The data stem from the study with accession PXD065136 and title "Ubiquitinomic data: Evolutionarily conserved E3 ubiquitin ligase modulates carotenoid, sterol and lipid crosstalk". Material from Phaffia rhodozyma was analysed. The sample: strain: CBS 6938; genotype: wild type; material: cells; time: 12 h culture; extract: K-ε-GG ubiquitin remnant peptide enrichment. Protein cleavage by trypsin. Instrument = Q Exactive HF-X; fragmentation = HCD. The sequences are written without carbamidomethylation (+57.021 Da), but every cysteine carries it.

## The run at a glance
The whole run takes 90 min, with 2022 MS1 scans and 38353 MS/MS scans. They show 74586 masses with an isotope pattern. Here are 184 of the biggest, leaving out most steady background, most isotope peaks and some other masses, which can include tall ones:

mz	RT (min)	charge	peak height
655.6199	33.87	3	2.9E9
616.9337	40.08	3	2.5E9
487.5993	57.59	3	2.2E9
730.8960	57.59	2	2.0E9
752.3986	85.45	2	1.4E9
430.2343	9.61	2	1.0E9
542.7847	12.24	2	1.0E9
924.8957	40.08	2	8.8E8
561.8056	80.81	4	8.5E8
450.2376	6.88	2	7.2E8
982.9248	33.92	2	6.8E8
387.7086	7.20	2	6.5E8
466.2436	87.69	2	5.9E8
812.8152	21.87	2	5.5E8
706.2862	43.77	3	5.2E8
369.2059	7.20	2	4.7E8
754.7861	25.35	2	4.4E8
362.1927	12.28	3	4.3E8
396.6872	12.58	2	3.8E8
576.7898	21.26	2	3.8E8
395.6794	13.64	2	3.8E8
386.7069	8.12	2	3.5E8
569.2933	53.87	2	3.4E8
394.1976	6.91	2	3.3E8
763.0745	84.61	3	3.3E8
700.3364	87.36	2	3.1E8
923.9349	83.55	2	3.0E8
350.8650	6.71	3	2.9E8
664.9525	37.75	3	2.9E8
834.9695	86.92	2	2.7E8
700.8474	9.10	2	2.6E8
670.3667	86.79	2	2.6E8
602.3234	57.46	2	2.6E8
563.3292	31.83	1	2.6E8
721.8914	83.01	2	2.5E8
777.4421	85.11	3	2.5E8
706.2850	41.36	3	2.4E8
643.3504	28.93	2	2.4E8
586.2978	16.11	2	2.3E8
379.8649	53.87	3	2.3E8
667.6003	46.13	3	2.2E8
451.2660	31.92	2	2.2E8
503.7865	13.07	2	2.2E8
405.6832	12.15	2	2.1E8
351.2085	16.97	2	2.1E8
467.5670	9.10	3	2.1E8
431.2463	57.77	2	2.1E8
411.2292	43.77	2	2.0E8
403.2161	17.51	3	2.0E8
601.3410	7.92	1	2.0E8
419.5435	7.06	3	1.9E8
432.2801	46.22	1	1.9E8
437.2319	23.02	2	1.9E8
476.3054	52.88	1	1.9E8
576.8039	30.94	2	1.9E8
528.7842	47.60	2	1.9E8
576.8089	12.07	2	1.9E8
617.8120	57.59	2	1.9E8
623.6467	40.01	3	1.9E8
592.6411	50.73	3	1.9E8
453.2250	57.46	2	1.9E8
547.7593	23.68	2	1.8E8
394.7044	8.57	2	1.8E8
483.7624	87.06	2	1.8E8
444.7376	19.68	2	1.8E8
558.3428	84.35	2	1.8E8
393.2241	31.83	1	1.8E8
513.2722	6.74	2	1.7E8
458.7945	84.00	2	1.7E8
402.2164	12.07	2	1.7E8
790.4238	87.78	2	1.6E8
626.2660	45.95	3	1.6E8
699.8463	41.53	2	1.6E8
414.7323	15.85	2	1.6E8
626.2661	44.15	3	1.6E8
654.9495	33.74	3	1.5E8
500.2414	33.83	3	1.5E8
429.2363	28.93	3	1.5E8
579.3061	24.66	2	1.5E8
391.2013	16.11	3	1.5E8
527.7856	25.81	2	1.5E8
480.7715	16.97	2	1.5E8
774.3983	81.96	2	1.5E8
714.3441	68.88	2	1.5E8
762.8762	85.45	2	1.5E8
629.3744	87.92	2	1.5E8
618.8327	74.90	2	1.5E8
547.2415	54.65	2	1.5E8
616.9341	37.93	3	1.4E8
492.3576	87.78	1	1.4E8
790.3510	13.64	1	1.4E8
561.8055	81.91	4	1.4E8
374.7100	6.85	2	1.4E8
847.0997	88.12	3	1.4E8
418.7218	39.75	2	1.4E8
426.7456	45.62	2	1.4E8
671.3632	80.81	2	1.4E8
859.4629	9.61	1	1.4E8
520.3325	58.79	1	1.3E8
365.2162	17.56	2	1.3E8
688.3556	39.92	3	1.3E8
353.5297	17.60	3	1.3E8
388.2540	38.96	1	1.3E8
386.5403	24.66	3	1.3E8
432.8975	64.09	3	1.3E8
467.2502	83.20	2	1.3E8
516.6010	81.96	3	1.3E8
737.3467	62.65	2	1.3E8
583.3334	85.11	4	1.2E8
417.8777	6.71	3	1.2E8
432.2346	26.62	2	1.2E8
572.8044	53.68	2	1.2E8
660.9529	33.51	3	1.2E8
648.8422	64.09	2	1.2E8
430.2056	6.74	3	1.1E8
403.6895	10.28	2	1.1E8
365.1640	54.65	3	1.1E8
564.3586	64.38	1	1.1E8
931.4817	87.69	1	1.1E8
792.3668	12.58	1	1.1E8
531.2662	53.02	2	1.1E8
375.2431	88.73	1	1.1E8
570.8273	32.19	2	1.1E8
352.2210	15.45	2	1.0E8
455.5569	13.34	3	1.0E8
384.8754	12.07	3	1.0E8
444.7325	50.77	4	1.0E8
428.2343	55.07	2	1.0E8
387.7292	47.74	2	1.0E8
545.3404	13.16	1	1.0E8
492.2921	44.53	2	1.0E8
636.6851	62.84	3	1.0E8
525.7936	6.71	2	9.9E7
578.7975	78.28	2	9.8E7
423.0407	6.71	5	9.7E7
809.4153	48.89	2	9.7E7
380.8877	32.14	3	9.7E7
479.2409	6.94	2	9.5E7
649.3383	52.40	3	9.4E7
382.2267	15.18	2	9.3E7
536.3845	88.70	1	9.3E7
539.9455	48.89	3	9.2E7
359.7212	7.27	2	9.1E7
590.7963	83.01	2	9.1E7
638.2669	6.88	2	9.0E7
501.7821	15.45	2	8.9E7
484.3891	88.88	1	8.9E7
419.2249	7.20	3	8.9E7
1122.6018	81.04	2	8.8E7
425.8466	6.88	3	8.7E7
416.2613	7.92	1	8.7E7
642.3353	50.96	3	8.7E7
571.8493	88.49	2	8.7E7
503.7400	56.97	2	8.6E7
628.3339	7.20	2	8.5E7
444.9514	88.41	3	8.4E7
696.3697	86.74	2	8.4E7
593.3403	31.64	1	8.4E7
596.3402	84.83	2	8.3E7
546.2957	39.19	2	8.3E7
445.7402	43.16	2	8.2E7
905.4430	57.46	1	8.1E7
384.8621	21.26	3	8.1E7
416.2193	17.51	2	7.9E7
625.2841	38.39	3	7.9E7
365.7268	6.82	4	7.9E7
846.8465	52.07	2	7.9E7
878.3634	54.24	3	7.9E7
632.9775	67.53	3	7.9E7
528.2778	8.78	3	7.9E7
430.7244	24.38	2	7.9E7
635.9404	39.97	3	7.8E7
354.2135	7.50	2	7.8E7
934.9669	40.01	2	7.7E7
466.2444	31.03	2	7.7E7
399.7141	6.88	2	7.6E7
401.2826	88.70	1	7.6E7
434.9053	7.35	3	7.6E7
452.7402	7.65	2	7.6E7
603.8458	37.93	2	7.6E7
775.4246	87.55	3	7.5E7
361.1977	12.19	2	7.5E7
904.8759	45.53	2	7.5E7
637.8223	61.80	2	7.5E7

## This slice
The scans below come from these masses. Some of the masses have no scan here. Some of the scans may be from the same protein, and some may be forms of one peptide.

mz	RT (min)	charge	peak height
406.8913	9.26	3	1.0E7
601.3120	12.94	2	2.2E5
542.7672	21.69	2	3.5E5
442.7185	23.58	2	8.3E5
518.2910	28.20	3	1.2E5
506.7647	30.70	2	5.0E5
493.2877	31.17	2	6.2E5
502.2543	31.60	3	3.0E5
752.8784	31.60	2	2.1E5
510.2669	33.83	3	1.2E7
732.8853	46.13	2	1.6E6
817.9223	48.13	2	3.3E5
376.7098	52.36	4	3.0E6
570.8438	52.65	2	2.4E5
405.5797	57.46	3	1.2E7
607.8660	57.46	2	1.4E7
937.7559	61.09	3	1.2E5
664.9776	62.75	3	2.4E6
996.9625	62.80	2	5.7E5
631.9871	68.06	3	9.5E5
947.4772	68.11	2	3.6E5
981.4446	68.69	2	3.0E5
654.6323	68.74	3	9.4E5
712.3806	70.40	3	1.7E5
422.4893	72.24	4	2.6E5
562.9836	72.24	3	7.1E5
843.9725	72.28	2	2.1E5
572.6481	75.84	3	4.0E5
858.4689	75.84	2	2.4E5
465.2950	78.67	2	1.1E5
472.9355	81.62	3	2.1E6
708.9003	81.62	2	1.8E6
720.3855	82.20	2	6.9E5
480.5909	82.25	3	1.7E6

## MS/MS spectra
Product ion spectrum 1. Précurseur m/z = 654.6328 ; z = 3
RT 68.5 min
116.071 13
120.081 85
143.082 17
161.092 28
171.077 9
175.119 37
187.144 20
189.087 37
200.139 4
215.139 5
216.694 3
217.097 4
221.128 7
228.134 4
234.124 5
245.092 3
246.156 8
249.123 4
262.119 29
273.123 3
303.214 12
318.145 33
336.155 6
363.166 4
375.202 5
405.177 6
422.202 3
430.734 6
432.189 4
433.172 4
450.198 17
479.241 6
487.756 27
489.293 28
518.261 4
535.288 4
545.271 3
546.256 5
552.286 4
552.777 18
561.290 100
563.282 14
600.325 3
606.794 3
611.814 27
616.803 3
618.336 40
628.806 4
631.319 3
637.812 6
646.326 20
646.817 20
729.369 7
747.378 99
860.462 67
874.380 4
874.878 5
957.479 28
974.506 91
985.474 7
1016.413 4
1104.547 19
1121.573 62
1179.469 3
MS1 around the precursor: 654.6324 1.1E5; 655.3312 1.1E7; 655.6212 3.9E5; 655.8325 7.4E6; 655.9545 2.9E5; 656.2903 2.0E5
Interpreted peaks: 120.081 -> immonium F | 175.119 -> y1 | 187.144 -> a2 | 1104.547 -> b10 | 552.777 -> b10++ | 246.156 -> y2 | 874.878 -> y15++ M+1 | 215.139 -> b2 | 874.380 -> y15++ | 1016.413 -> y9 | 1179.469 -> y10
Sequences that fit: {"TLFGINHYTGSCSYDAR": "fairly confident"}
Source protein: chitin synthase (A0A0F7SNS8, Phaffia rhodozyma)
Another precursor seems to contribute: STFNLEEWKR (2+, m/z 655.33): 189.087 -> b2 | 303.214 -> y2 | 336.155 -> b3 | 450.198 -> b4 | 489.293 -> y3 | 563.282 -> b5 | 618.336 -> y4 | 747.378 -> y5 | 860.462 -> y6 | 974.506 -> y7 | 1121.573 -> y8

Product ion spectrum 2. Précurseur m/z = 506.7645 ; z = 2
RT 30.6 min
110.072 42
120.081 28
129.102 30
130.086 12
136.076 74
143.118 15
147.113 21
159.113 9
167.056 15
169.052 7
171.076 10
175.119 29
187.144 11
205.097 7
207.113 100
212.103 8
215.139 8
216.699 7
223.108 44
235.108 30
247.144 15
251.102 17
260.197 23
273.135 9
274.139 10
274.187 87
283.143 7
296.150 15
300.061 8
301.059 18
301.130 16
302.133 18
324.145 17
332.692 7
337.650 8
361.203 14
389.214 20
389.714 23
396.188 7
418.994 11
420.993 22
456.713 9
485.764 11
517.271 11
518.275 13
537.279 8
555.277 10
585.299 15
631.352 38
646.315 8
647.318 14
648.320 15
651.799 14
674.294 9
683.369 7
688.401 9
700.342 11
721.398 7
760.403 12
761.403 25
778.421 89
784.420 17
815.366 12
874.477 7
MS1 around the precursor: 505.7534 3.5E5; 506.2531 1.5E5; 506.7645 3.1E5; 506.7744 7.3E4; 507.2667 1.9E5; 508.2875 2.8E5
Interpreted peaks: 207.113 -> a2 | 778.421 -> y5 | 274.187 -> y2 | 136.076 -> immonium Y | 631.352 -> y4 | 235.108 -> b2 | 175.119 -> y1 | 120.081 -> immonium F | 389.714 -> y5++ | 389.214 -> y3 | 760.403 -> y5-H2O
Sequences that fit: {"AYFK[GG]DVR": "confident"}
Source protein: Regulator of G protein signalling superfamily (A0A0F7SGX8, Phaffia rhodozyma)

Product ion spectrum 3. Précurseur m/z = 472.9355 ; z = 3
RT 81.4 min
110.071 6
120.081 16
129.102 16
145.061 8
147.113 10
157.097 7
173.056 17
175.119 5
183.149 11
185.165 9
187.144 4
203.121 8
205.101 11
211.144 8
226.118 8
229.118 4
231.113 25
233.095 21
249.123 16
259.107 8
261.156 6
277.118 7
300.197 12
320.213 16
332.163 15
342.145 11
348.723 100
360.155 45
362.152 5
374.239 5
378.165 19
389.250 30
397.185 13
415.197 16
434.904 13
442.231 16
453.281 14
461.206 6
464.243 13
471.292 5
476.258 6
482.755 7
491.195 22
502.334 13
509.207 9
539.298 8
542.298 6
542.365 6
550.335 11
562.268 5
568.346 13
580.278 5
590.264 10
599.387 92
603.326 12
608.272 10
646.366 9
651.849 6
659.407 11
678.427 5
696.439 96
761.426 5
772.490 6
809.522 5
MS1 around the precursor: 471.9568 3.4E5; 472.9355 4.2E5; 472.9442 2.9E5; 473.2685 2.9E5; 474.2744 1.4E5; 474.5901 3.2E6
Interpreted peaks: 348.723 -> y5++ | 696.439 -> y5 | 599.387 -> y4 | 360.155 -> b3-H2O | 389.250 -> y2 | 491.195 -> b4-H2O | 233.095 -> internal TM | 378.165 -> b3 | 249.123 -> a2 | 120.081 -> immonium F | 129.102 -> y1-H2O | 332.163 -> internal TMV | 453.281 -> internal PLK[GG] | 502.334 -> y3 | 300.197 -> y4++ | 183.149 -> internal LP-CO | 205.101 -> internal TM-CO | 550.335 -> internal PPLK[GG] | 590.264 -> b5-H2O | 608.272 -> b5 | 147.113 -> y1 | 509.207 -> b4 | 259.107 -> b2-H2O | 211.144 -> internal LP | 277.118 -> b2 | 580.278 -> a5 | 809.522 -> y6
Sequences that fit: {"EFTMVLPPLK[GG]K": "fairly confident"}
Source protein: Uncharacterized protein (A0A0F7SWH0, Phaffia rhodozyma)

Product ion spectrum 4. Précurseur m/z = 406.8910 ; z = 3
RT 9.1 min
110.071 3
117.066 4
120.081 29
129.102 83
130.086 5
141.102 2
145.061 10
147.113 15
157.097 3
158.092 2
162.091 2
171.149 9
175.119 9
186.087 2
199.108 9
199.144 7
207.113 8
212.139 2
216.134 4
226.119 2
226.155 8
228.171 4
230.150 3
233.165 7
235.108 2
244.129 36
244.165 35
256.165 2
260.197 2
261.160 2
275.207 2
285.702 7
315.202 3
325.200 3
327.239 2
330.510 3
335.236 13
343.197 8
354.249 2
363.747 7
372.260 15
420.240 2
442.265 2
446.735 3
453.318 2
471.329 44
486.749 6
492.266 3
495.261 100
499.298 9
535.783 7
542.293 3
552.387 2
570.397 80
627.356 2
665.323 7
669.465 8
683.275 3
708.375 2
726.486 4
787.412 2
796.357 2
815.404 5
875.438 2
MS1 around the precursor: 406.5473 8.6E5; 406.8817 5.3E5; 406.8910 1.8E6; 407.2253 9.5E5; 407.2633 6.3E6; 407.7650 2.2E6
Interpreted peaks: none made
Sequences that fit: unassigned
Several fragments fit a peptide of similar m/z: SGVVVKPK (2+, m/z 407.26): 145.061 -> b2 | 147.113 -> y1 | 244.129 -> b3 | 244.165 -> y2 | 343.197 -> b4 | 372.260 -> y3 | 442.265 -> b5 | 471.329 -> y4 | 570.397 -> y5 | 669.465 -> y6 | 726.486 -> y7

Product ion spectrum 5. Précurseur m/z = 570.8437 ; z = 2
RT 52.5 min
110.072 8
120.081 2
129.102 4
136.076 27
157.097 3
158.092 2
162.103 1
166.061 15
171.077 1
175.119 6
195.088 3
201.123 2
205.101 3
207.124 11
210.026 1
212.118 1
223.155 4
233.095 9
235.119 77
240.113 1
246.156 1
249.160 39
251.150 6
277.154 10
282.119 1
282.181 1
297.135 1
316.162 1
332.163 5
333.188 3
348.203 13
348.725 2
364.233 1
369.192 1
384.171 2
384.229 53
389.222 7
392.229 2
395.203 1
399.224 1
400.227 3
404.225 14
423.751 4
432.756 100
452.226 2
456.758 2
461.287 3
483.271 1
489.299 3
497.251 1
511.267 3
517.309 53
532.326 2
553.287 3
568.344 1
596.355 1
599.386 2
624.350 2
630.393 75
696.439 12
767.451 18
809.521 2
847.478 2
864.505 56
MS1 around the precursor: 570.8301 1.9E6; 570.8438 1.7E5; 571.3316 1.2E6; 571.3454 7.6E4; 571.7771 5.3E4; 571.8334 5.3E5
Interpreted peaks: 696.439 -> y5 | 233.095 -> b2 | 332.163 -> b3 | 129.102 -> y1-H2O | 205.101 -> a2 | 599.386 -> y4 | 348.725 -> y5++ | 809.521 -> y6
Sequences that fit: {"TMVLPPLK[GG]K": "doubtful"}
Source protein: Uncharacterized protein (A0A0F7SWH0, Phaffia rhodozyma), if the peptide is right

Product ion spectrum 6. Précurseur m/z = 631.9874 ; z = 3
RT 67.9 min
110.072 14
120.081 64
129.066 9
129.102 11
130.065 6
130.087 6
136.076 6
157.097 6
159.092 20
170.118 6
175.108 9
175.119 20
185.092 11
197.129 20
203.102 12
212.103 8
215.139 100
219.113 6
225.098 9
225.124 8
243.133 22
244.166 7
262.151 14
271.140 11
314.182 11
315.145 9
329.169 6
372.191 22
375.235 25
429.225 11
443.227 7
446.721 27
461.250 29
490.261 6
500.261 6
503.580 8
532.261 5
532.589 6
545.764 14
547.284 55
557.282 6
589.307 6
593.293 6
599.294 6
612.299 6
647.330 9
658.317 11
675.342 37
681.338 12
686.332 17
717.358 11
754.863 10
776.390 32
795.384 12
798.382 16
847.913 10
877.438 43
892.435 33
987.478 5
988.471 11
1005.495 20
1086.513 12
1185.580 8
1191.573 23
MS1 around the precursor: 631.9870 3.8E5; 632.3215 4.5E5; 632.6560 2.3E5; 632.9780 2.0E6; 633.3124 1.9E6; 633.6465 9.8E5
Interpreted peaks: 215.139 -> a2 | 120.081 -> immonium F | 547.284 -> y5 | 877.438 -> y8 | 675.342 -> y6 | 776.390 -> y7 | 461.250 -> internal FAK[GG] | 375.235 -> y3 | 1191.573 -> y10 | 372.191 -> b3-H2O | 243.133 -> b2 | 175.119 -> y1 | 159.092 -> immonium W | 1005.495 -> y9 | 262.151 -> y2 | 988.471 -> y9-NH3 | 658.317 -> y6-NH3 | 429.225 -> internal K[GG]W | 314.182 -> internal AK[GG] | 717.358 -> y11++ | 647.330 -> internal FAK[GG]W | 315.145 -> internal WQ | 225.124 -> b2-H2O | 443.227 -> b4-H2O | 500.261 -> b7-H2O++ | 557.282 -> internal K[GG]WQ | 219.113 -> internal FA | 329.169 -> y6-H2O++ | 490.261 -> y4 | 987.478 -> y9-H2O
Sequences that fit: {"EIFAK[GG]WQTTQGDISR": "confident"}
Source protein: Predicted proline-serine-threonine phosphatase-interacting protein (PSTPIP) (A0A0F7SXV0, Phaffia rhodozyma)
Another precursor seems to contribute: TTVSHWVGHPNFEMVR (3+, m/z 632.98): 203.102 -> b2 | 681.338 -> y5 | 795.384 -> y6 | 892.435 -> y7 | 1086.513 -> y9 | 1185.580 -> y10

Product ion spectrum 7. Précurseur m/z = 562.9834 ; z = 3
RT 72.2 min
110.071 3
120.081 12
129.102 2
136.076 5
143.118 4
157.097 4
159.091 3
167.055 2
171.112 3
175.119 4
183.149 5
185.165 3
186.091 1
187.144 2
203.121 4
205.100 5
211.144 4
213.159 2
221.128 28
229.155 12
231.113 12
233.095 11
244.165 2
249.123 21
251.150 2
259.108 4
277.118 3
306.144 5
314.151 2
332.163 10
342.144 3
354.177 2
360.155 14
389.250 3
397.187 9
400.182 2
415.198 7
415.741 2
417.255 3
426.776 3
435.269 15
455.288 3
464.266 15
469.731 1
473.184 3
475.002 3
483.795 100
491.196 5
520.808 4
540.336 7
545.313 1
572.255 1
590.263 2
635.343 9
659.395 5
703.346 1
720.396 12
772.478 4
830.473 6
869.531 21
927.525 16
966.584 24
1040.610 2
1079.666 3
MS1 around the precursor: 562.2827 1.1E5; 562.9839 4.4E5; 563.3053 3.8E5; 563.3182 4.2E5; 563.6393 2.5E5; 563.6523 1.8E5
Compared with scan 3, this peptide measures about 270.14 Da heavier. The peaks in common include scan 3's b2. Moved by the same mass, divided by the ion's charge: that scan's y1 to 417.255 (y2 here), y2 to 659.395 (y3 here), y3 to 772.478 (y4 here), y4 to 869.531 (y5 here), y4++ to 435.269 (y5++ here).
Interpreted peaks: 483.795 -> y6++ | 966.584 -> y6 | 249.123 -> a2 | 869.531 -> y5 | 435.269 -> y5++ | 360.155 -> b3-H2O | 120.081 -> immonium F | 233.095 -> internal TM | 332.163 -> internal TMV | 540.336 -> y7++ | 491.196 -> b4-H2O | 183.149 -> internal LP-CO | 205.100 -> internal TM-CO | 659.395 -> y3 | 175.119 -> y1 | 259.108 -> b2-H2O | 772.478 -> y4 | 211.144 -> internal LP | 417.255 -> y2 | 185.165 -> internal VL-CO | 277.118 -> b2 | 1079.666 -> y7 | 213.159 -> internal VL | 590.263 -> b5-H2O | 314.151 -> internal TMV-H2O | 703.346 -> b6-H2O
Sequences that fit: {"EFTMVLPPLK[GG]K[GG]R": "fairly confident"}
Source protein: Uncharacterized protein (A0A0F7SWH0, Phaffia rhodozyma)

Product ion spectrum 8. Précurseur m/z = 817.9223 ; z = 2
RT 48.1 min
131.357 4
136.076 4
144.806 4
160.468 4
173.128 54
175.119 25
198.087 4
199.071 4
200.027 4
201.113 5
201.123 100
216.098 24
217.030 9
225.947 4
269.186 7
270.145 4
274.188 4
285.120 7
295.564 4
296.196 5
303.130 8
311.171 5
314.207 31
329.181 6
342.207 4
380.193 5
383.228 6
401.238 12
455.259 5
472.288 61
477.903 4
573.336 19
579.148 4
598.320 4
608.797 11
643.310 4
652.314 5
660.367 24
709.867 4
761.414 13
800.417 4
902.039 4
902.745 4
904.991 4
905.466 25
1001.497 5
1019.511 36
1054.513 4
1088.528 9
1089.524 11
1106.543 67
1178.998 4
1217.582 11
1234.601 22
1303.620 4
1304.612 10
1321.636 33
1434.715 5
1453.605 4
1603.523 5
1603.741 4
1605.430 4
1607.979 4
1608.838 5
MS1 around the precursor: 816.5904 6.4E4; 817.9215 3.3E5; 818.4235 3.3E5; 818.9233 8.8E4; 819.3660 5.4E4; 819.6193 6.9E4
Interpreted peaks: 201.123 -> b2 | 1106.543 -> y11 | 472.288 -> y4 | 173.128 -> a2 | 1019.511 -> y10 | 1321.636 -> y13 | 314.207 -> b3 | 905.466 -> y9 | 175.119 -> y1 | 216.098 -> internal SQ | 660.367 -> y6 | 1234.601 -> y12 | 573.336 -> y5 | 761.414 -> y7 | 401.238 -> b4 | 608.797 -> y12-H2O++ | 1089.524 -> y11-NH3 | 1217.582 -> y12-NH3 | 1304.612 -> y13-NH3 | 1088.528 -> y11-H2O | 303.130 -> internal SQS | 285.120 -> internal SQS-H2O | 383.228 -> b4-H2O | 329.181 -> internal LSQ | 1434.715 -> y14 | 1001.497 -> y10-H2O | 652.314 -> y13-H2O++ | 455.259 -> y4-NH3 | 296.196 -> b3-H2O | 311.171 -> internal LSQ-H2O | 1303.620 -> y13-H2O | 274.188 -> y2 | 198.087 -> internal SQ-H2O | 598.320 -> b6-H2O
Sequences that fit: {"SLLSQSNSGTSTPTVR": "confident"}
Source protein: Paf1/RNA polymerase II complex, RTF1 component (Involved in regulation of TATA box-binding protein) (A0A0F7SR64, Phaffia rhodozyma)

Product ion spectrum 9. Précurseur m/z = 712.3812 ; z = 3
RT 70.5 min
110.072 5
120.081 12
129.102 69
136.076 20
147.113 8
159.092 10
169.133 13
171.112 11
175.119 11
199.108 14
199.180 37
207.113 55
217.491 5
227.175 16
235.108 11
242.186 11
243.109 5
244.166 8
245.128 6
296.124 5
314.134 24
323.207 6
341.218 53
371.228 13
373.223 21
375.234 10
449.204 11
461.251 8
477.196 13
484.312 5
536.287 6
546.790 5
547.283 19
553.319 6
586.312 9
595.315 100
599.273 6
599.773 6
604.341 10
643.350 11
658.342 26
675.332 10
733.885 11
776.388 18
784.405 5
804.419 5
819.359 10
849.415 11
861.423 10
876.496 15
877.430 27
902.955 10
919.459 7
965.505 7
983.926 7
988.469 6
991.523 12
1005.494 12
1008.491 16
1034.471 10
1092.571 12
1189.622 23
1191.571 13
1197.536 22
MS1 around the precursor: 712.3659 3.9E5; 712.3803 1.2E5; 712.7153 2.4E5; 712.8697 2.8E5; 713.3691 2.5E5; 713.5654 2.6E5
Compared with scan 6, the neutral mass is about 241.18 Da heavier. Shared peaks include scan 6's y1, y3, y5, y7, y8, y9 and y10. Moved by the same mass: that scan's b2 to 484.312 (b4 here).
Interpreted peaks: 877.430 -> y8 | 547.283 -> y5 | 776.388 -> y7 | 371.228 -> b3 | 1191.571 -> y10 | 1005.494 -> y9 | 120.081 -> immonium F | 242.186 -> b2 | 175.119 -> y1 | 159.092 -> immonium W | 375.234 -> y3 | 988.469 -> y9-NH3 | 484.312 -> b4
Sequences that fit: {"LKEIFAK[GG]WQTTQGDISR": "confident"}
Source protein: Predicted proline-serine-threonine phosphatase-interacting protein (PSTPIP) (A0A0F7SXV0, Phaffia rhodozyma)

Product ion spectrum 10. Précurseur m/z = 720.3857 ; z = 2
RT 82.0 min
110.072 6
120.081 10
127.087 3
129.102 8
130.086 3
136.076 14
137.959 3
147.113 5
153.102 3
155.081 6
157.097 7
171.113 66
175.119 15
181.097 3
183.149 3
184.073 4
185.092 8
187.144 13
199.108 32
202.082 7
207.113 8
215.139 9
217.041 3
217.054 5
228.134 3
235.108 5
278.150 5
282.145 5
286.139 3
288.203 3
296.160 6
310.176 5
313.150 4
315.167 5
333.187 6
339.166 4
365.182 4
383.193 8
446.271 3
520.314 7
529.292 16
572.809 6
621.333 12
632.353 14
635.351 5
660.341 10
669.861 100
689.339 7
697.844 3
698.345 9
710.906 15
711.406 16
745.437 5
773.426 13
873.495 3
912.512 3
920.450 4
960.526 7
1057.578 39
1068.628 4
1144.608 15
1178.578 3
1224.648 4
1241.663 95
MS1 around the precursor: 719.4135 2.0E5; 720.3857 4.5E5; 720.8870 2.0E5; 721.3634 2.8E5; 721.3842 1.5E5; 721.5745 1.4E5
Interpreted peaks: 669.861 -> y12++ | 1241.663 -> y11 | 171.113 -> a2 | 1057.578 -> y9 | 199.108 -> b2 | 529.292 -> y9++ | 1144.608 -> y10 | 175.119 -> y1 | 632.353 -> y5 | 621.333 -> y11++ | 383.193 -> b4 | 185.092 -> internal PS | 157.097 -> internal PS-CO | 960.526 -> y8 | 296.160 -> b3 | 333.187 -> y3 | 572.809 -> y10++ | 278.150 -> b3-H2O | 282.145 -> internal PPS | 745.437 -> y6 | 365.182 -> b4-H2O | 313.150 -> internal PSQ | 446.271 -> y4 | 873.495 -> y7 | 181.097 -> b2-H2O
Sequences that fit: {"TPPSPSQIWLSAR": "confident"}
Source protein: Mitochondrial inheritance and actin cytoskeleton organization protein (A0A0F7SLF7, Phaffia rhodozyma)

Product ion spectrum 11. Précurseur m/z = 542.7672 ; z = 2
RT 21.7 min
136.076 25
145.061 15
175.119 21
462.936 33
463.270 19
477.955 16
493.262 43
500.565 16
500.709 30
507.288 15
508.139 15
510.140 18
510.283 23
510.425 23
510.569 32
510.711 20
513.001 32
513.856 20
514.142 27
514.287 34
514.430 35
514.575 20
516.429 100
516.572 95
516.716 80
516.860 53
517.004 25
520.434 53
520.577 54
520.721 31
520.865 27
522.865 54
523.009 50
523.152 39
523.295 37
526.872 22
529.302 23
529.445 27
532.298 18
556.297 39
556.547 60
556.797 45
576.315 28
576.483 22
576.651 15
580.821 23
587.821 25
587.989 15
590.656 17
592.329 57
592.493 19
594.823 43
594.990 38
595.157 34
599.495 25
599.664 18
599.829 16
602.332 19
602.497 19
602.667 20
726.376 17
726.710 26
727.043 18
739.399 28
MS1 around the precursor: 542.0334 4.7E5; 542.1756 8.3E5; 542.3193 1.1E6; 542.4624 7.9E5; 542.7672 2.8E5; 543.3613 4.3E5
Interpreted peaks: 592.329 -> y6 | 493.262 -> y5 | 739.399 -> y7 | 145.061 -> b2
Sequences that fit: {"SGSNFVTTGSK": "fairly confident"}
Source protein: Predicted proline-serine-threonine phosphatase-interacting protein (PSTPIP) (A0A0F7SXV0, Phaffia rhodozyma)

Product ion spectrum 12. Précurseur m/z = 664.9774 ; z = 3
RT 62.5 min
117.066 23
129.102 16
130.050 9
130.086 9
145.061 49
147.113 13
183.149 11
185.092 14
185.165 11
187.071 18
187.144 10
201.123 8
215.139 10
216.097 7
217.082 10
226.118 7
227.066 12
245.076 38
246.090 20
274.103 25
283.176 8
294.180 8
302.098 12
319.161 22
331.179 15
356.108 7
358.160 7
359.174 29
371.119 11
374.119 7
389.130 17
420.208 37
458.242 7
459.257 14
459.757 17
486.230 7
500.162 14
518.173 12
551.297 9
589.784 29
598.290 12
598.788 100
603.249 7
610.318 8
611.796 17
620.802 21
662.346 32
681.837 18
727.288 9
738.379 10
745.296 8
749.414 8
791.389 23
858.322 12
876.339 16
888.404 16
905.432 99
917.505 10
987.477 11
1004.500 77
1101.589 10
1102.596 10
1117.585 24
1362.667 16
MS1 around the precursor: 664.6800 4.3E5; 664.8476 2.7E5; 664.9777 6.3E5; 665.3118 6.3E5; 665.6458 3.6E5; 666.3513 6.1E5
Interpreted peaks: 905.432 -> y7 | 1004.500 -> y8 | 145.061 -> b2 | 245.076 -> internal ED | 420.208 -> y4 | 662.346 -> y5 | 359.174 -> internal LGGM | 274.103 -> b3 | 1117.585 -> y9 | 117.066 -> a2 | 791.389 -> y6 | 319.161 -> y3 | 246.090 -> internal GGM | 681.837 -> y12++ | 187.071 -> internal GE | 389.130 -> b4 | 876.339 -> b9 | 1362.667 -> y12 | 129.102 -> y1-H2O | 888.404 -> y7-NH3 | 500.162 -> b5-H2O | 147.113 -> y1 | 858.322 -> b9-H2O | 227.066 -> internal ED-H2O | 518.173 -> b5 | 302.098 -> internal GED | 371.119 -> b4-H2O | 987.477 -> y8-NH3 | 738.379 -> y13++ | 217.082 -> internal ED-CO | 130.086 -> y1-NH3 | 727.288 -> b8-H2O | 745.296 -> b8 | 356.108 -> internal EDE-H2O | 358.160 -> internal DEL | 458.242 -> internal MIVN | 486.230 -> internal NEK[GG] | 374.119 -> internal EDE
Sequences that fit: {"SGEDELGGMIVNEK[GG]TGDK": "confident"}
Source protein: chitin synthase (A0A0F7SNS8, Phaffia rhodozyma)

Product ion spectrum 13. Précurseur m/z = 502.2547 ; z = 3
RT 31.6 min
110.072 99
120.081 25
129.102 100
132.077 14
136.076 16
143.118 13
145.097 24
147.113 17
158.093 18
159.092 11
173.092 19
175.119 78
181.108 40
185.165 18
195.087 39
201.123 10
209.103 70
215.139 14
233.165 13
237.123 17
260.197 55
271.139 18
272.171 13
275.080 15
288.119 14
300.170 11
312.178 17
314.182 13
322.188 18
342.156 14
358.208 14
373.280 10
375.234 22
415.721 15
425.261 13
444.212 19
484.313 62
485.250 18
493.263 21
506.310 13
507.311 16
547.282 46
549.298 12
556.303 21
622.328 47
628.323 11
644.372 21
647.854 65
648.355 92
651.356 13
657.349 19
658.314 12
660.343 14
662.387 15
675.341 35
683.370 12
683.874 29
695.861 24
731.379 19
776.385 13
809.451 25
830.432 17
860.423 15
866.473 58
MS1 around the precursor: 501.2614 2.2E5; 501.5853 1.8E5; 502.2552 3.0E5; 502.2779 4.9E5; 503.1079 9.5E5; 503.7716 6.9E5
Relative to scan 6, the neutral mass is about 389.20 Da lighter. Recurring here: that scan's y1, y3, y5, y6 and y7.
Interpreted peaks: 175.119 -> y1 | 547.282 -> y5 | 675.341 -> y6 | 375.234 -> y3 | 158.093 -> y1-NH3 | 237.123 -> y4-NH3++ | 358.208 -> y3-NH3 | 314.182 -> b2 | 776.385 -> y7 | 658.314 -> y6-NH3 | 628.323 -> b4 | 159.092 -> immonium W
Sequences that fit: {"AK[GG]WQTTQGDISR": "confident"}
Source protein: Predicted proline-serine-threonine phosphatase-interacting protein (PSTPIP) (A0A0F7SXV0, Phaffia rhodozyma)

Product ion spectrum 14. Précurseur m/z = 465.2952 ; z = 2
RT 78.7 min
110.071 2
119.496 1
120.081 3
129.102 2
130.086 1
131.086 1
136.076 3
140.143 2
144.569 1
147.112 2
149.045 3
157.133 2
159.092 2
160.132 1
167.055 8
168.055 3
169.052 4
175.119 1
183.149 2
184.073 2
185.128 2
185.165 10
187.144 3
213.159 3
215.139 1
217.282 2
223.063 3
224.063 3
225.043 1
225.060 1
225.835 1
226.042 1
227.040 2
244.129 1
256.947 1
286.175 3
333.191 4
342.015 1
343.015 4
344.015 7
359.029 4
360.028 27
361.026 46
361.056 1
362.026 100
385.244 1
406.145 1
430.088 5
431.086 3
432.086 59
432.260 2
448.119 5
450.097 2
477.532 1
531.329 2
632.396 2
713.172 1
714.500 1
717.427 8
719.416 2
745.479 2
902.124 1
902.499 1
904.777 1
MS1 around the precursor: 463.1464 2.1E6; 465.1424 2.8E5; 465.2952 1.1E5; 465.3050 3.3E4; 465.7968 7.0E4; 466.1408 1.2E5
Interpreted peaks: 185.165 -> a2 | 717.427 -> y6 | 333.191 -> y2 | 213.159 -> b2 | 147.112 -> y1 | 432.260 -> y3 | 531.329 -> y4 | 129.102 -> y1-H2O | 159.092 -> immonium W | 130.086 -> y1-NH3
Sequences that fit: {"VLSVVVWK": "fairly confident"}
Source protein: Methyltransferase (A0A0F7SIF0, Phaffia rhodozyma)

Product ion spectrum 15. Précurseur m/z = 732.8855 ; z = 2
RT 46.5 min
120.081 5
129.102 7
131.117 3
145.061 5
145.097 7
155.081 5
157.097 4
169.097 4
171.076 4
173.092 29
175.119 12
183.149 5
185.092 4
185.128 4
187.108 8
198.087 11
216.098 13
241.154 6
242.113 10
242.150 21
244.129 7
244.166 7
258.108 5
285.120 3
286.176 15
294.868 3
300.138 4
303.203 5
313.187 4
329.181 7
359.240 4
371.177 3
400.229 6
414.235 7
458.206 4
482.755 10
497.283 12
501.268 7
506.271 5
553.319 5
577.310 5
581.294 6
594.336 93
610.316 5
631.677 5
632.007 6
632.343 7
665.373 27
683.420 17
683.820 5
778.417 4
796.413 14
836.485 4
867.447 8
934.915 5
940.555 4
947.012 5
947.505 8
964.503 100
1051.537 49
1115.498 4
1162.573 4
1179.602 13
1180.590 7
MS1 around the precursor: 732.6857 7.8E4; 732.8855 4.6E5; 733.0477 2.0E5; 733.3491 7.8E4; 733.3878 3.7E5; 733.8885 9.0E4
Interpreted peaks: 964.503 -> y9 | 594.336 -> y5 | 1051.537 -> y10 | 173.092 -> b2 | 665.373 -> y6 | 242.150 -> internal LQ | 286.176 -> b3 | 796.413 -> y7 | 216.098 -> internal QS | 1179.602 -> y11 | 175.119 -> y1 | 497.283 -> y4 | 198.087 -> internal QS-H2O | 482.755 -> y9++ | 867.447 -> y8 | 414.235 -> b4 | 329.181 -> internal LQS | 501.268 -> b5 | 145.097 -> a2 | 400.229 -> y3 | 581.294 -> b6-NH3 | 577.310 -> y5-NH3 | 155.081 -> b2-H2O | 169.097 -> internal PA | 300.138 -> internal PAM | 185.128 -> internal AL | 313.187 -> internal ALQ | 185.092 -> internal SP | 157.097 -> internal SP-CO | 371.177 -> internal PAMA
Sequences that fit: {"TALQSPAMAPPPQR": "confident"}
Source protein: Predicted proline-serine-threonine phosphatase-interacting protein (PSTPIP) (A0A0F7SXV0, Phaffia rhodozyma)

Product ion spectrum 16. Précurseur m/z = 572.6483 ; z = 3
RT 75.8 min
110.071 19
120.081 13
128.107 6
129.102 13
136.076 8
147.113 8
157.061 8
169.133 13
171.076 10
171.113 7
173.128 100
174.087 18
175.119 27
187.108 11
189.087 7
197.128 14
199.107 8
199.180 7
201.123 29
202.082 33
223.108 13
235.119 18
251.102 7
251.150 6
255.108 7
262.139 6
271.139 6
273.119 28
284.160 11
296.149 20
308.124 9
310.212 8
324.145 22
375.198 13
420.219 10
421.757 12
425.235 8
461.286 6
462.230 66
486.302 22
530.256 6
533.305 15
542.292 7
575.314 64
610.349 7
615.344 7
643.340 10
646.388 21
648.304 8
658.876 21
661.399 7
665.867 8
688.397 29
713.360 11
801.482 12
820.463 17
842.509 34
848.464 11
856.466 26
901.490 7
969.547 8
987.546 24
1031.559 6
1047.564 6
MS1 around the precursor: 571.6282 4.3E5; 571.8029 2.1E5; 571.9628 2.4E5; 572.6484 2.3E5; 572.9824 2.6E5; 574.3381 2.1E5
Interpreted peaks: 462.230 -> y4 | 575.314 -> y5 | 202.082 -> b2 | 688.397 -> y6 | 273.119 -> b3 | 175.119 -> y1 | 987.546 -> y9 | 174.087 -> a2 | 375.198 -> y3 | 223.108 -> y4-NH3++ | 801.482 -> y7 | 665.867 -> y11++ | 542.292 -> internal K[GG]GEL | 615.344 -> y10++ | 255.108 -> b3-H2O | 530.256 -> internal TK[GG]GE
Sequences that fit: {"NSAITK[GG]GELLLSAER": "confident"}
Source protein: Regulator of G protein signalling superfamily (A0A0F7SGX8, Phaffia rhodozyma)

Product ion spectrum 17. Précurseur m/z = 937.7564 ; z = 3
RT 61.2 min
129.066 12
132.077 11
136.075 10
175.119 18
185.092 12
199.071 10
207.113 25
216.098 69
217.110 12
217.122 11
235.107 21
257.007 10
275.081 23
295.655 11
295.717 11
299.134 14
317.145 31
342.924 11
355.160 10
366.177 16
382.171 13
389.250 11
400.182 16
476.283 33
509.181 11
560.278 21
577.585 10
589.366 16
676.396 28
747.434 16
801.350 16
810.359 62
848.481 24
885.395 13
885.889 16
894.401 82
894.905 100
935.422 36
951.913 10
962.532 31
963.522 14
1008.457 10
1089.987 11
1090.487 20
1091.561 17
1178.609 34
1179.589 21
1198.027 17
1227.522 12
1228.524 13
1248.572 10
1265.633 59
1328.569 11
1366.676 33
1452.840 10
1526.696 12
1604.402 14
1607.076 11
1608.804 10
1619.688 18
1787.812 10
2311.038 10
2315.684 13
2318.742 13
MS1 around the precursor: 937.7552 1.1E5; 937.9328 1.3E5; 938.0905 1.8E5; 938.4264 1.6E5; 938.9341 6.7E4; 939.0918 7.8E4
Interpreted peaks: 894.905 -> y17++ M+1 | 894.401 -> y17++ | 216.098 -> b2 | 810.359 -> y15++ | 935.422 -> y9 | 317.145 -> b3 | 560.278 -> y6 | 1090.487 -> y20++ M+1 | 1619.688 -> y15 | 801.350 -> y15-H2O++ | 400.182 -> b4-H2O | 885.889 -> y17-NH3++ | 299.134 -> b3-H2O | 885.395 -> y17-H2O++ | 1228.524 -> y11 M+1 | 1227.522 -> y11 | 1089.987 -> y20++ | 1328.569 -> y12 | 1008.457 -> y19++ | 136.075 -> immonium Y | 1787.812 -> y17 | 951.913 -> y18++ | 199.071 -> b2-NH3
Sequences that fit: {"TNTTGSAYLDPAPGHTYEPYDNAGGNK": "fairly confident"}
Source protein: chitin synthase (A0A0F7SNS8, Phaffia rhodozyma)
Another precursor seems to contribute: SFNCTSSENTASLSTLR (2+, m/z 937.93): 175.119 -> y1 | 235.107 -> b2 | 389.250 -> y3 | 476.283 -> y4 | 509.181 -> b4 | 589.366 -> y5 | 676.396 -> y6 | 747.434 -> y7 | 848.481 -> y8 | 1091.561 -> y10 | 1265.633 -> y12 | 1366.676 -> y13

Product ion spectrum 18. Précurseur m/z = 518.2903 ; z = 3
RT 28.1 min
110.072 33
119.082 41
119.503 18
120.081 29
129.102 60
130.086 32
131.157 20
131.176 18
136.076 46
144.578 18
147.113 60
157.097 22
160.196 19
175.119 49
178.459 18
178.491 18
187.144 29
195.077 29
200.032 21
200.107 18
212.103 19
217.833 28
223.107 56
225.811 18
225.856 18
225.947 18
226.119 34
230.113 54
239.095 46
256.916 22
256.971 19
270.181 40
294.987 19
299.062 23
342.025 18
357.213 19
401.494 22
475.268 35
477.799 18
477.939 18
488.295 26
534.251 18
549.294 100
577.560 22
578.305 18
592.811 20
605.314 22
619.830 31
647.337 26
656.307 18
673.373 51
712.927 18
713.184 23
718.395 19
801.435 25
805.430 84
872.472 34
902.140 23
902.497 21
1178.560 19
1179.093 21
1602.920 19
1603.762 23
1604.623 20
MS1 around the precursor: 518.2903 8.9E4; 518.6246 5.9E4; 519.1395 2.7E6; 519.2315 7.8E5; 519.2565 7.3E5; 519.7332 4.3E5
Interpreted peaks: 549.294 -> y9++ | 129.102 -> a2 | 673.373 -> y5 | 175.119 -> y1 | 270.181 -> b3 | 872.472 -> y7 | 488.295 -> y3 | 801.435 -> y6 | 157.097 -> b2 | 592.811 -> y10++ | 357.213 -> internal GLVS | 718.395 -> y13-H2O++
Sequences that fit: {"VGLVSPQAQGQAK[GG]R": "confident"}
Source protein: Regulator of G protein signalling superfamily (A0A0F7SGX8, Phaffia rhodozyma)

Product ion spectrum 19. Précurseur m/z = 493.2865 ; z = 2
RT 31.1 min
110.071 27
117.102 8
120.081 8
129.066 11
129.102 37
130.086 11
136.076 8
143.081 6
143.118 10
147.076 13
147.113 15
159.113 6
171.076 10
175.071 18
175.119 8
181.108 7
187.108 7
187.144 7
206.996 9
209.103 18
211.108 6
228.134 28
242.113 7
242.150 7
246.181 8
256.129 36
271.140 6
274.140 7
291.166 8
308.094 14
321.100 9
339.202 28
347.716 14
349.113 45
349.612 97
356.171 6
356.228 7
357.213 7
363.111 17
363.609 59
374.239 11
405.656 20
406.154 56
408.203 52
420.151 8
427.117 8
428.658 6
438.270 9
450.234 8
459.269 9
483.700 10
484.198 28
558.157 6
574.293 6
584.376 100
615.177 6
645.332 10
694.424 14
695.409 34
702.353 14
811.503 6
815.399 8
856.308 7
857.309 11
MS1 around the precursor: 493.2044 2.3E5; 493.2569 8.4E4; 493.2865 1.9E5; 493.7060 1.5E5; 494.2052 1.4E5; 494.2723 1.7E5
Interpreted peaks: 584.376 -> y5 | 129.102 -> y1-H2O | 256.129 -> b3-H2O | 695.409 -> y6-NH3 | 339.202 -> internal QPI | 175.071 -> b2 | 147.113 -> y1 | 147.076 -> a2 | 374.239 -> y3 | 130.086 -> y1-NH3 | 438.270 -> internal VQPI | 246.181 -> y2 | 274.140 -> b3 | 357.213 -> y3-NH3 | 356.228 -> y3-H2O | 811.503 -> y7
Sequences that fit: {"SSVQPIQVK": "confident"}
Source protein: Predicted proline-serine-threonine phosphatase-interacting protein (PSTPIP) (A0A0F7SXV0, Phaffia rhodozyma)

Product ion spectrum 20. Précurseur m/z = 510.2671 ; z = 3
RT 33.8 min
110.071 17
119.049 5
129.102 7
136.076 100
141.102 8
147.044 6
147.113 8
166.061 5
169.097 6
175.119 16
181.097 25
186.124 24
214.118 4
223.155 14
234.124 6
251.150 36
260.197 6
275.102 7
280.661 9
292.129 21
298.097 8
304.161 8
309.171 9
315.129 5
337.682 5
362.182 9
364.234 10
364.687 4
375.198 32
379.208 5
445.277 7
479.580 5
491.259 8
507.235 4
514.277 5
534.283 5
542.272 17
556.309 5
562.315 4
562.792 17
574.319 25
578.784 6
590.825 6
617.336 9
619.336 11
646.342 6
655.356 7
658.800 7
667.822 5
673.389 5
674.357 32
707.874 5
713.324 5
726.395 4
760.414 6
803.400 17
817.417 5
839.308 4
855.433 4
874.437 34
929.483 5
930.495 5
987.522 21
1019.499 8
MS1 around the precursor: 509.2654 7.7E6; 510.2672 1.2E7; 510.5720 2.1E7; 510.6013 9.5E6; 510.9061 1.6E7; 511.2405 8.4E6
Interpreted peaks: 136.076 -> immonium Y | 251.150 -> internal LH | 874.437 -> y7 | 375.198 -> y3 | 674.357 -> y5 | 987.522 -> y8 | 292.129 -> b2 | 542.272 -> b4 | 803.400 -> y6 | 110.071 -> immonium H | 562.792 -> y9++ | 175.119 -> y1 | 223.155 -> internal LH-CO | 619.336 -> y10++ | 364.234 -> internal LHI | 617.336 -> y4 | 309.171 -> y4++ | 304.161 -> y2 | 655.356 -> b5 | 275.102 -> b2-NH3 | 337.682 -> y5++ | 514.277 -> a4 | 379.208 -> internal QLH | 726.395 -> b6 | 855.433 -> b7
Sequences that fit: {"YQLHIAEGK[GG]AER": "confident"}
Source protein: Predicted proline-serine-threonine phosphatase-interacting protein (PSTPIP) (A0A0F7SXV0, Phaffia rhodozyma)
Another precursor seems to contribute: NVCHGSDSVENALK (3+, m/z 510.57): 147.113 -> y1 | 214.118 -> b2 | 260.197 -> y2 | 445.277 -> y4 | 574.319 -> y5 | 673.389 -> y6 | 1019.499 -> y10

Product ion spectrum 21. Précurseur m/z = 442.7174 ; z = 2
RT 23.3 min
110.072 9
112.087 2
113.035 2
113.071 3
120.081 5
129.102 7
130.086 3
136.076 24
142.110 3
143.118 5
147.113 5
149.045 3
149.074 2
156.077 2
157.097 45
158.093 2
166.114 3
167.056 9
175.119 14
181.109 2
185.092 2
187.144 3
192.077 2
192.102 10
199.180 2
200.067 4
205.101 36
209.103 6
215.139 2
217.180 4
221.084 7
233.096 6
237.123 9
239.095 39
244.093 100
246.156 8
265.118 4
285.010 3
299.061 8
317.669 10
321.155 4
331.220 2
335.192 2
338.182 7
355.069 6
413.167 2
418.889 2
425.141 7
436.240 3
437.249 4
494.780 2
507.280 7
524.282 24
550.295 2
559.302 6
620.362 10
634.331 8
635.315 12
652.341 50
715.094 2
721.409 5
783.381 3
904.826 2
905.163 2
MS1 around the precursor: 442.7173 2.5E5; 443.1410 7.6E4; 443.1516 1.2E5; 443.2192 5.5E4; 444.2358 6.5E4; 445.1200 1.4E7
Interpreted peaks: 652.341 -> y5 | 205.101 -> a2 | 136.076 -> immonium Y | 524.282 -> y4 | 175.119 -> y1 | 635.315 -> y5-NH3 | 317.669 -> y5-H2O++ | 634.331 -> y5-H2O | 338.182 -> y2 | 233.096 -> b2 | 437.249 -> y3 | 321.155 -> y2-NH3 | 783.381 -> y6 | 158.093 -> y1-NH3 | 112.087 -> immonium R-NH3
Sequences that fit: {"TMQSVYR": "confident"}
Source protein: Mitochondrial inheritance and actin cytoskeleton organization protein (A0A0F7SLF7, Phaffia rhodozyma)

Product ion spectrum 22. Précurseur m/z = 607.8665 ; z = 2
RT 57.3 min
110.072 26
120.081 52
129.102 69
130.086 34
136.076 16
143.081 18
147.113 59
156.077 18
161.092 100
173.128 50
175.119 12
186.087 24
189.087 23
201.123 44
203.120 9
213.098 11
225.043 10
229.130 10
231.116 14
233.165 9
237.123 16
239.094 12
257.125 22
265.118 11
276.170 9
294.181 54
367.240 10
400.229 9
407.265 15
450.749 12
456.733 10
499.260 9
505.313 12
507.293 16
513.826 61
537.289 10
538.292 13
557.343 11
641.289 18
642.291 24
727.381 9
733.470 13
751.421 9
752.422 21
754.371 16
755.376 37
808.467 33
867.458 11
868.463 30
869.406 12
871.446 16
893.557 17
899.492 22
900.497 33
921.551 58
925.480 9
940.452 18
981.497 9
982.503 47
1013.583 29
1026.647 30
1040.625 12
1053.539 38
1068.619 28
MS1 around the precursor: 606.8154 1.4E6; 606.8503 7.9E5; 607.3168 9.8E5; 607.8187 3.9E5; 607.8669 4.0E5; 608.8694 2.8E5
Interpreted peaks: 161.092 -> a2 | 129.102 -> y1-H2O | 513.826 -> y9++ | 147.113 -> y1 | 921.551 -> b9 | 294.181 -> y2 | 120.081 -> immonium F | 130.086 -> y1-NH3 | 808.467 -> b8 | 1026.647 -> y9 | 1068.619 -> b10 | 189.087 -> b2 | 893.557 -> a9 | 407.265 -> y3 | 1040.625 -> a10 | 505.313 -> y9-NH3++ | 557.343 -> y10++ | 276.170 -> y2-H2O | 499.260 -> b5
Sequences that fit: {"TSPGRPIVLFK": "confident"}
Source protein: Predicted proline-serine-threonine phosphatase-interacting protein (PSTPIP) (A0A0F7SXV0, Phaffia rhodozyma)

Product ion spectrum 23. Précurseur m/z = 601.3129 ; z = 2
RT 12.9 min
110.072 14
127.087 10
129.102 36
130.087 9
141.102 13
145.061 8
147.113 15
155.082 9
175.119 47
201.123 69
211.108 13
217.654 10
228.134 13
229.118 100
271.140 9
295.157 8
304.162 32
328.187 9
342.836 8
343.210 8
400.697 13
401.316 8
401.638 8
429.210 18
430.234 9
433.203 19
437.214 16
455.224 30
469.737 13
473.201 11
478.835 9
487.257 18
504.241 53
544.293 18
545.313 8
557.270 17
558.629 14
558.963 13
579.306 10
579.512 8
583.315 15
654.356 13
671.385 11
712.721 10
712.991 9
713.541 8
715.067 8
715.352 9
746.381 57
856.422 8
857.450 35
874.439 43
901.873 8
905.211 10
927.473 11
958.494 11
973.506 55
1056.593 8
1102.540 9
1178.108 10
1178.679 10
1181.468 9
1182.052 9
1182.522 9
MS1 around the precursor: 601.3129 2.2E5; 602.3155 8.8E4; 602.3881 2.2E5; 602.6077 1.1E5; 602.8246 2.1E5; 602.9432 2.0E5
Interpreted peaks: 229.118 -> b2 | 201.123 -> a2 | 746.381 -> y5 | 973.506 -> y7 | 504.241 -> y4 | 175.119 -> y1 | 874.439 -> y6 | 304.162 -> y2 | 433.203 -> y3 | 429.210 -> y6-NH3++ | 487.257 -> y7++ | 228.134 -> internal VQ | 211.108 -> b2-H2O | 1102.540 -> y8 | 328.187 -> b3 | 856.422 -> y6-H2O
Sequences that fit: {"VEVQK[GG]AEER": "confident"}
Source protein: Uncharacterized membrane protein, predicted efflux pump (A0A0F7SM64, Phaffia rhodozyma)

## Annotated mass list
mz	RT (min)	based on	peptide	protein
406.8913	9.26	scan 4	not assigned	-
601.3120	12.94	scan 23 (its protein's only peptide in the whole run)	VEVQK[GG]AEER	Uncharacterized membrane protein, predicted efflux pump (A0A0F7SM64) (rests on one peptide)
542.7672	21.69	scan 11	SGSNFVTTGSK	Predicted proline-serine-threonine phosphatase-interacting protein (PSTPIP) (A0A0F7SXV0)
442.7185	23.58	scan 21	TMQSVYR	Mitochondrial inheritance and actin cytoskeleton organization protein (A0A0F7SLF7)
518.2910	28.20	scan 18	VGLVSPQAQGQAK[GG]R	Regulator of G protein signalling superfamily (A0A0F7SGX8)
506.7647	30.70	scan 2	AYFK[GG]DVR	Regulator of G protein signalling superfamily (A0A0F7SGX8)
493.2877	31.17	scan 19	SSVQPIQVK	Predicted proline-serine-threonine phosphatase-interacting protein (PSTPIP) (A0A0F7SXV0)
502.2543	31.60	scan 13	AK[GG]WQTTQGDISR	Predicted proline-serine-threonine phosphatase-interacting protein (PSTPIP) (A0A0F7SXV0)
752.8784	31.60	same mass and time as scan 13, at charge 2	AK[GG]WQTTQGDISR	Predicted proline-serine-threonine phosphatase-interacting protein (PSTPIP) (A0A0F7SXV0)
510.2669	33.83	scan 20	YQLHIAEGK[GG]AER	Predicted proline-serine-threonine phosphatase-interacting protein (PSTPIP) (A0A0F7SXV0)
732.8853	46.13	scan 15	TALQSPAMAPPPQR	Predicted proline-serine-threonine phosphatase-interacting protein (PSTPIP) (A0A0F7SXV0)
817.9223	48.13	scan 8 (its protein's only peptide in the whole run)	SLLSQSNSGTSTPTVR	Paf1/RNA polymerase II complex, RTF1 component (Involved in regulation of TATA box-binding protein) (A0A0F7SR64) (rests on one peptide)
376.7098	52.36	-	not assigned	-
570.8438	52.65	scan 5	TMVLPPLK[GG]K (only a guess)	Uncharacterized protein (A0A0F7SWH0), if the peptide is right
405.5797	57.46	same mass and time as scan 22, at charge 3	TSPGRPIVLFK	Predicted proline-serine-threonine phosphatase-interacting protein (PSTPIP) (A0A0F7SXV0)
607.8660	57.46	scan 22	TSPGRPIVLFK	Predicted proline-serine-threonine phosphatase-interacting protein (PSTPIP) (A0A0F7SXV0)
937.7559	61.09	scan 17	TNTTGSAYLDPAPGHTYEPYDNAGGNK	chitin synthase (A0A0F7SNS8)
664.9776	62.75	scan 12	SGEDELGGMIVNEK[GG]TGDK	chitin synthase (A0A0F7SNS8)
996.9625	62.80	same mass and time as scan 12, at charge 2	SGEDELGGMIVNEK[GG]TGDK	chitin synthase (A0A0F7SNS8)
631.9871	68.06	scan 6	EIFAK[GG]WQTTQGDISR	Predicted proline-serine-threonine phosphatase-interacting protein (PSTPIP) (A0A0F7SXV0)
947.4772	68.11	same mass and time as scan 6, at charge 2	EIFAK[GG]WQTTQGDISR	Predicted proline-serine-threonine phosphatase-interacting protein (PSTPIP) (A0A0F7SXV0)
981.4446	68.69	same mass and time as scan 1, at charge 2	TLFGINHYTGSCSYDAR	chitin synthase (A0A0F7SNS8)
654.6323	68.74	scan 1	TLFGINHYTGSCSYDAR	chitin synthase (A0A0F7SNS8)
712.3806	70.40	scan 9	LKEIFAK[GG]WQTTQGDISR	Predicted proline-serine-threonine phosphatase-interacting protein (PSTPIP) (A0A0F7SXV0)
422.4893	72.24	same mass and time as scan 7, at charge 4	EFTMVLPPLK[GG]K[GG]R	Uncharacterized protein (A0A0F7SWH0)
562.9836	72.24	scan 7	EFTMVLPPLK[GG]K[GG]R	Uncharacterized protein (A0A0F7SWH0)
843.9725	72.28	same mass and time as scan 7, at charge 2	EFTMVLPPLK[GG]K[GG]R	Uncharacterized protein (A0A0F7SWH0)
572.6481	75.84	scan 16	NSAITK[GG]GELLLSAER	Regulator of G protein signalling superfamily (A0A0F7SGX8)
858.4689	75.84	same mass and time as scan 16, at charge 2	NSAITK[GG]GELLLSAER	Regulator of G protein signalling superfamily (A0A0F7SGX8)
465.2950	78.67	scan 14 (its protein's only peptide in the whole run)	VLSVVVWK	Methyltransferase (A0A0F7SIF0) (rests on one peptide)
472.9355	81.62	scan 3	EFTMVLPPLK[GG]K	Uncharacterized protein (A0A0F7SWH0)
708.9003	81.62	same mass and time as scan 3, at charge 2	EFTMVLPPLK[GG]K	Uncharacterized protein (A0A0F7SWH0)
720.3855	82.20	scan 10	TPPSPSQIWLSAR	Mitochondrial inheritance and actin cytoskeleton organization protein (A0A0F7SLF7)
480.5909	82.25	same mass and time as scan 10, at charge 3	TPPSPSQIWLSAR	Mitochondrial inheritance and actin cytoskeleton organization protein (A0A0F7SLF7)

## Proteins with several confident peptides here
- Scans 1, 12 and 17: 3 peptides of chitin synthase (A0A0F7SNS8, Phaffia rhodozyma). These scans cover residues 554-570, 832-858 and 893-910 of its 1992 residues.
- Scans 2, 16 and 18: 3 peptides of Regulator of G protein signalling superfamily (A0A0F7SGX8, Phaffia rhodozyma). These scans cover residues 62-68, 185-198 and 238-252 of its 451 residues.
- Scans 3 and 7: 2 peptides of Uncharacterized protein (A0A0F7SWH0, Phaffia rhodozyma). These scans cover residues 228-239 of its 286 residues. Scan 5 may belong here too.
- Scans 6, 9, 11, 13, 15, 19, 20 and 22: 8 peptides of Predicted proline-serine-threonine phosphatase-interacting protein (PSTPIP) (A0A0F7SXV0, Phaffia rhodozyma). These scans cover residues 203-219, 389-399, 489-502, 706-728 and 837-845 of its 884 residues.
- Scans 10 and 21: 2 peptides of Mitochondrial inheritance and actin cytoskeleton organization protein (A0A0F7SLF7, Phaffia rhodozyma). These scans cover residues 186-198 and 685-691 of its 896 residues.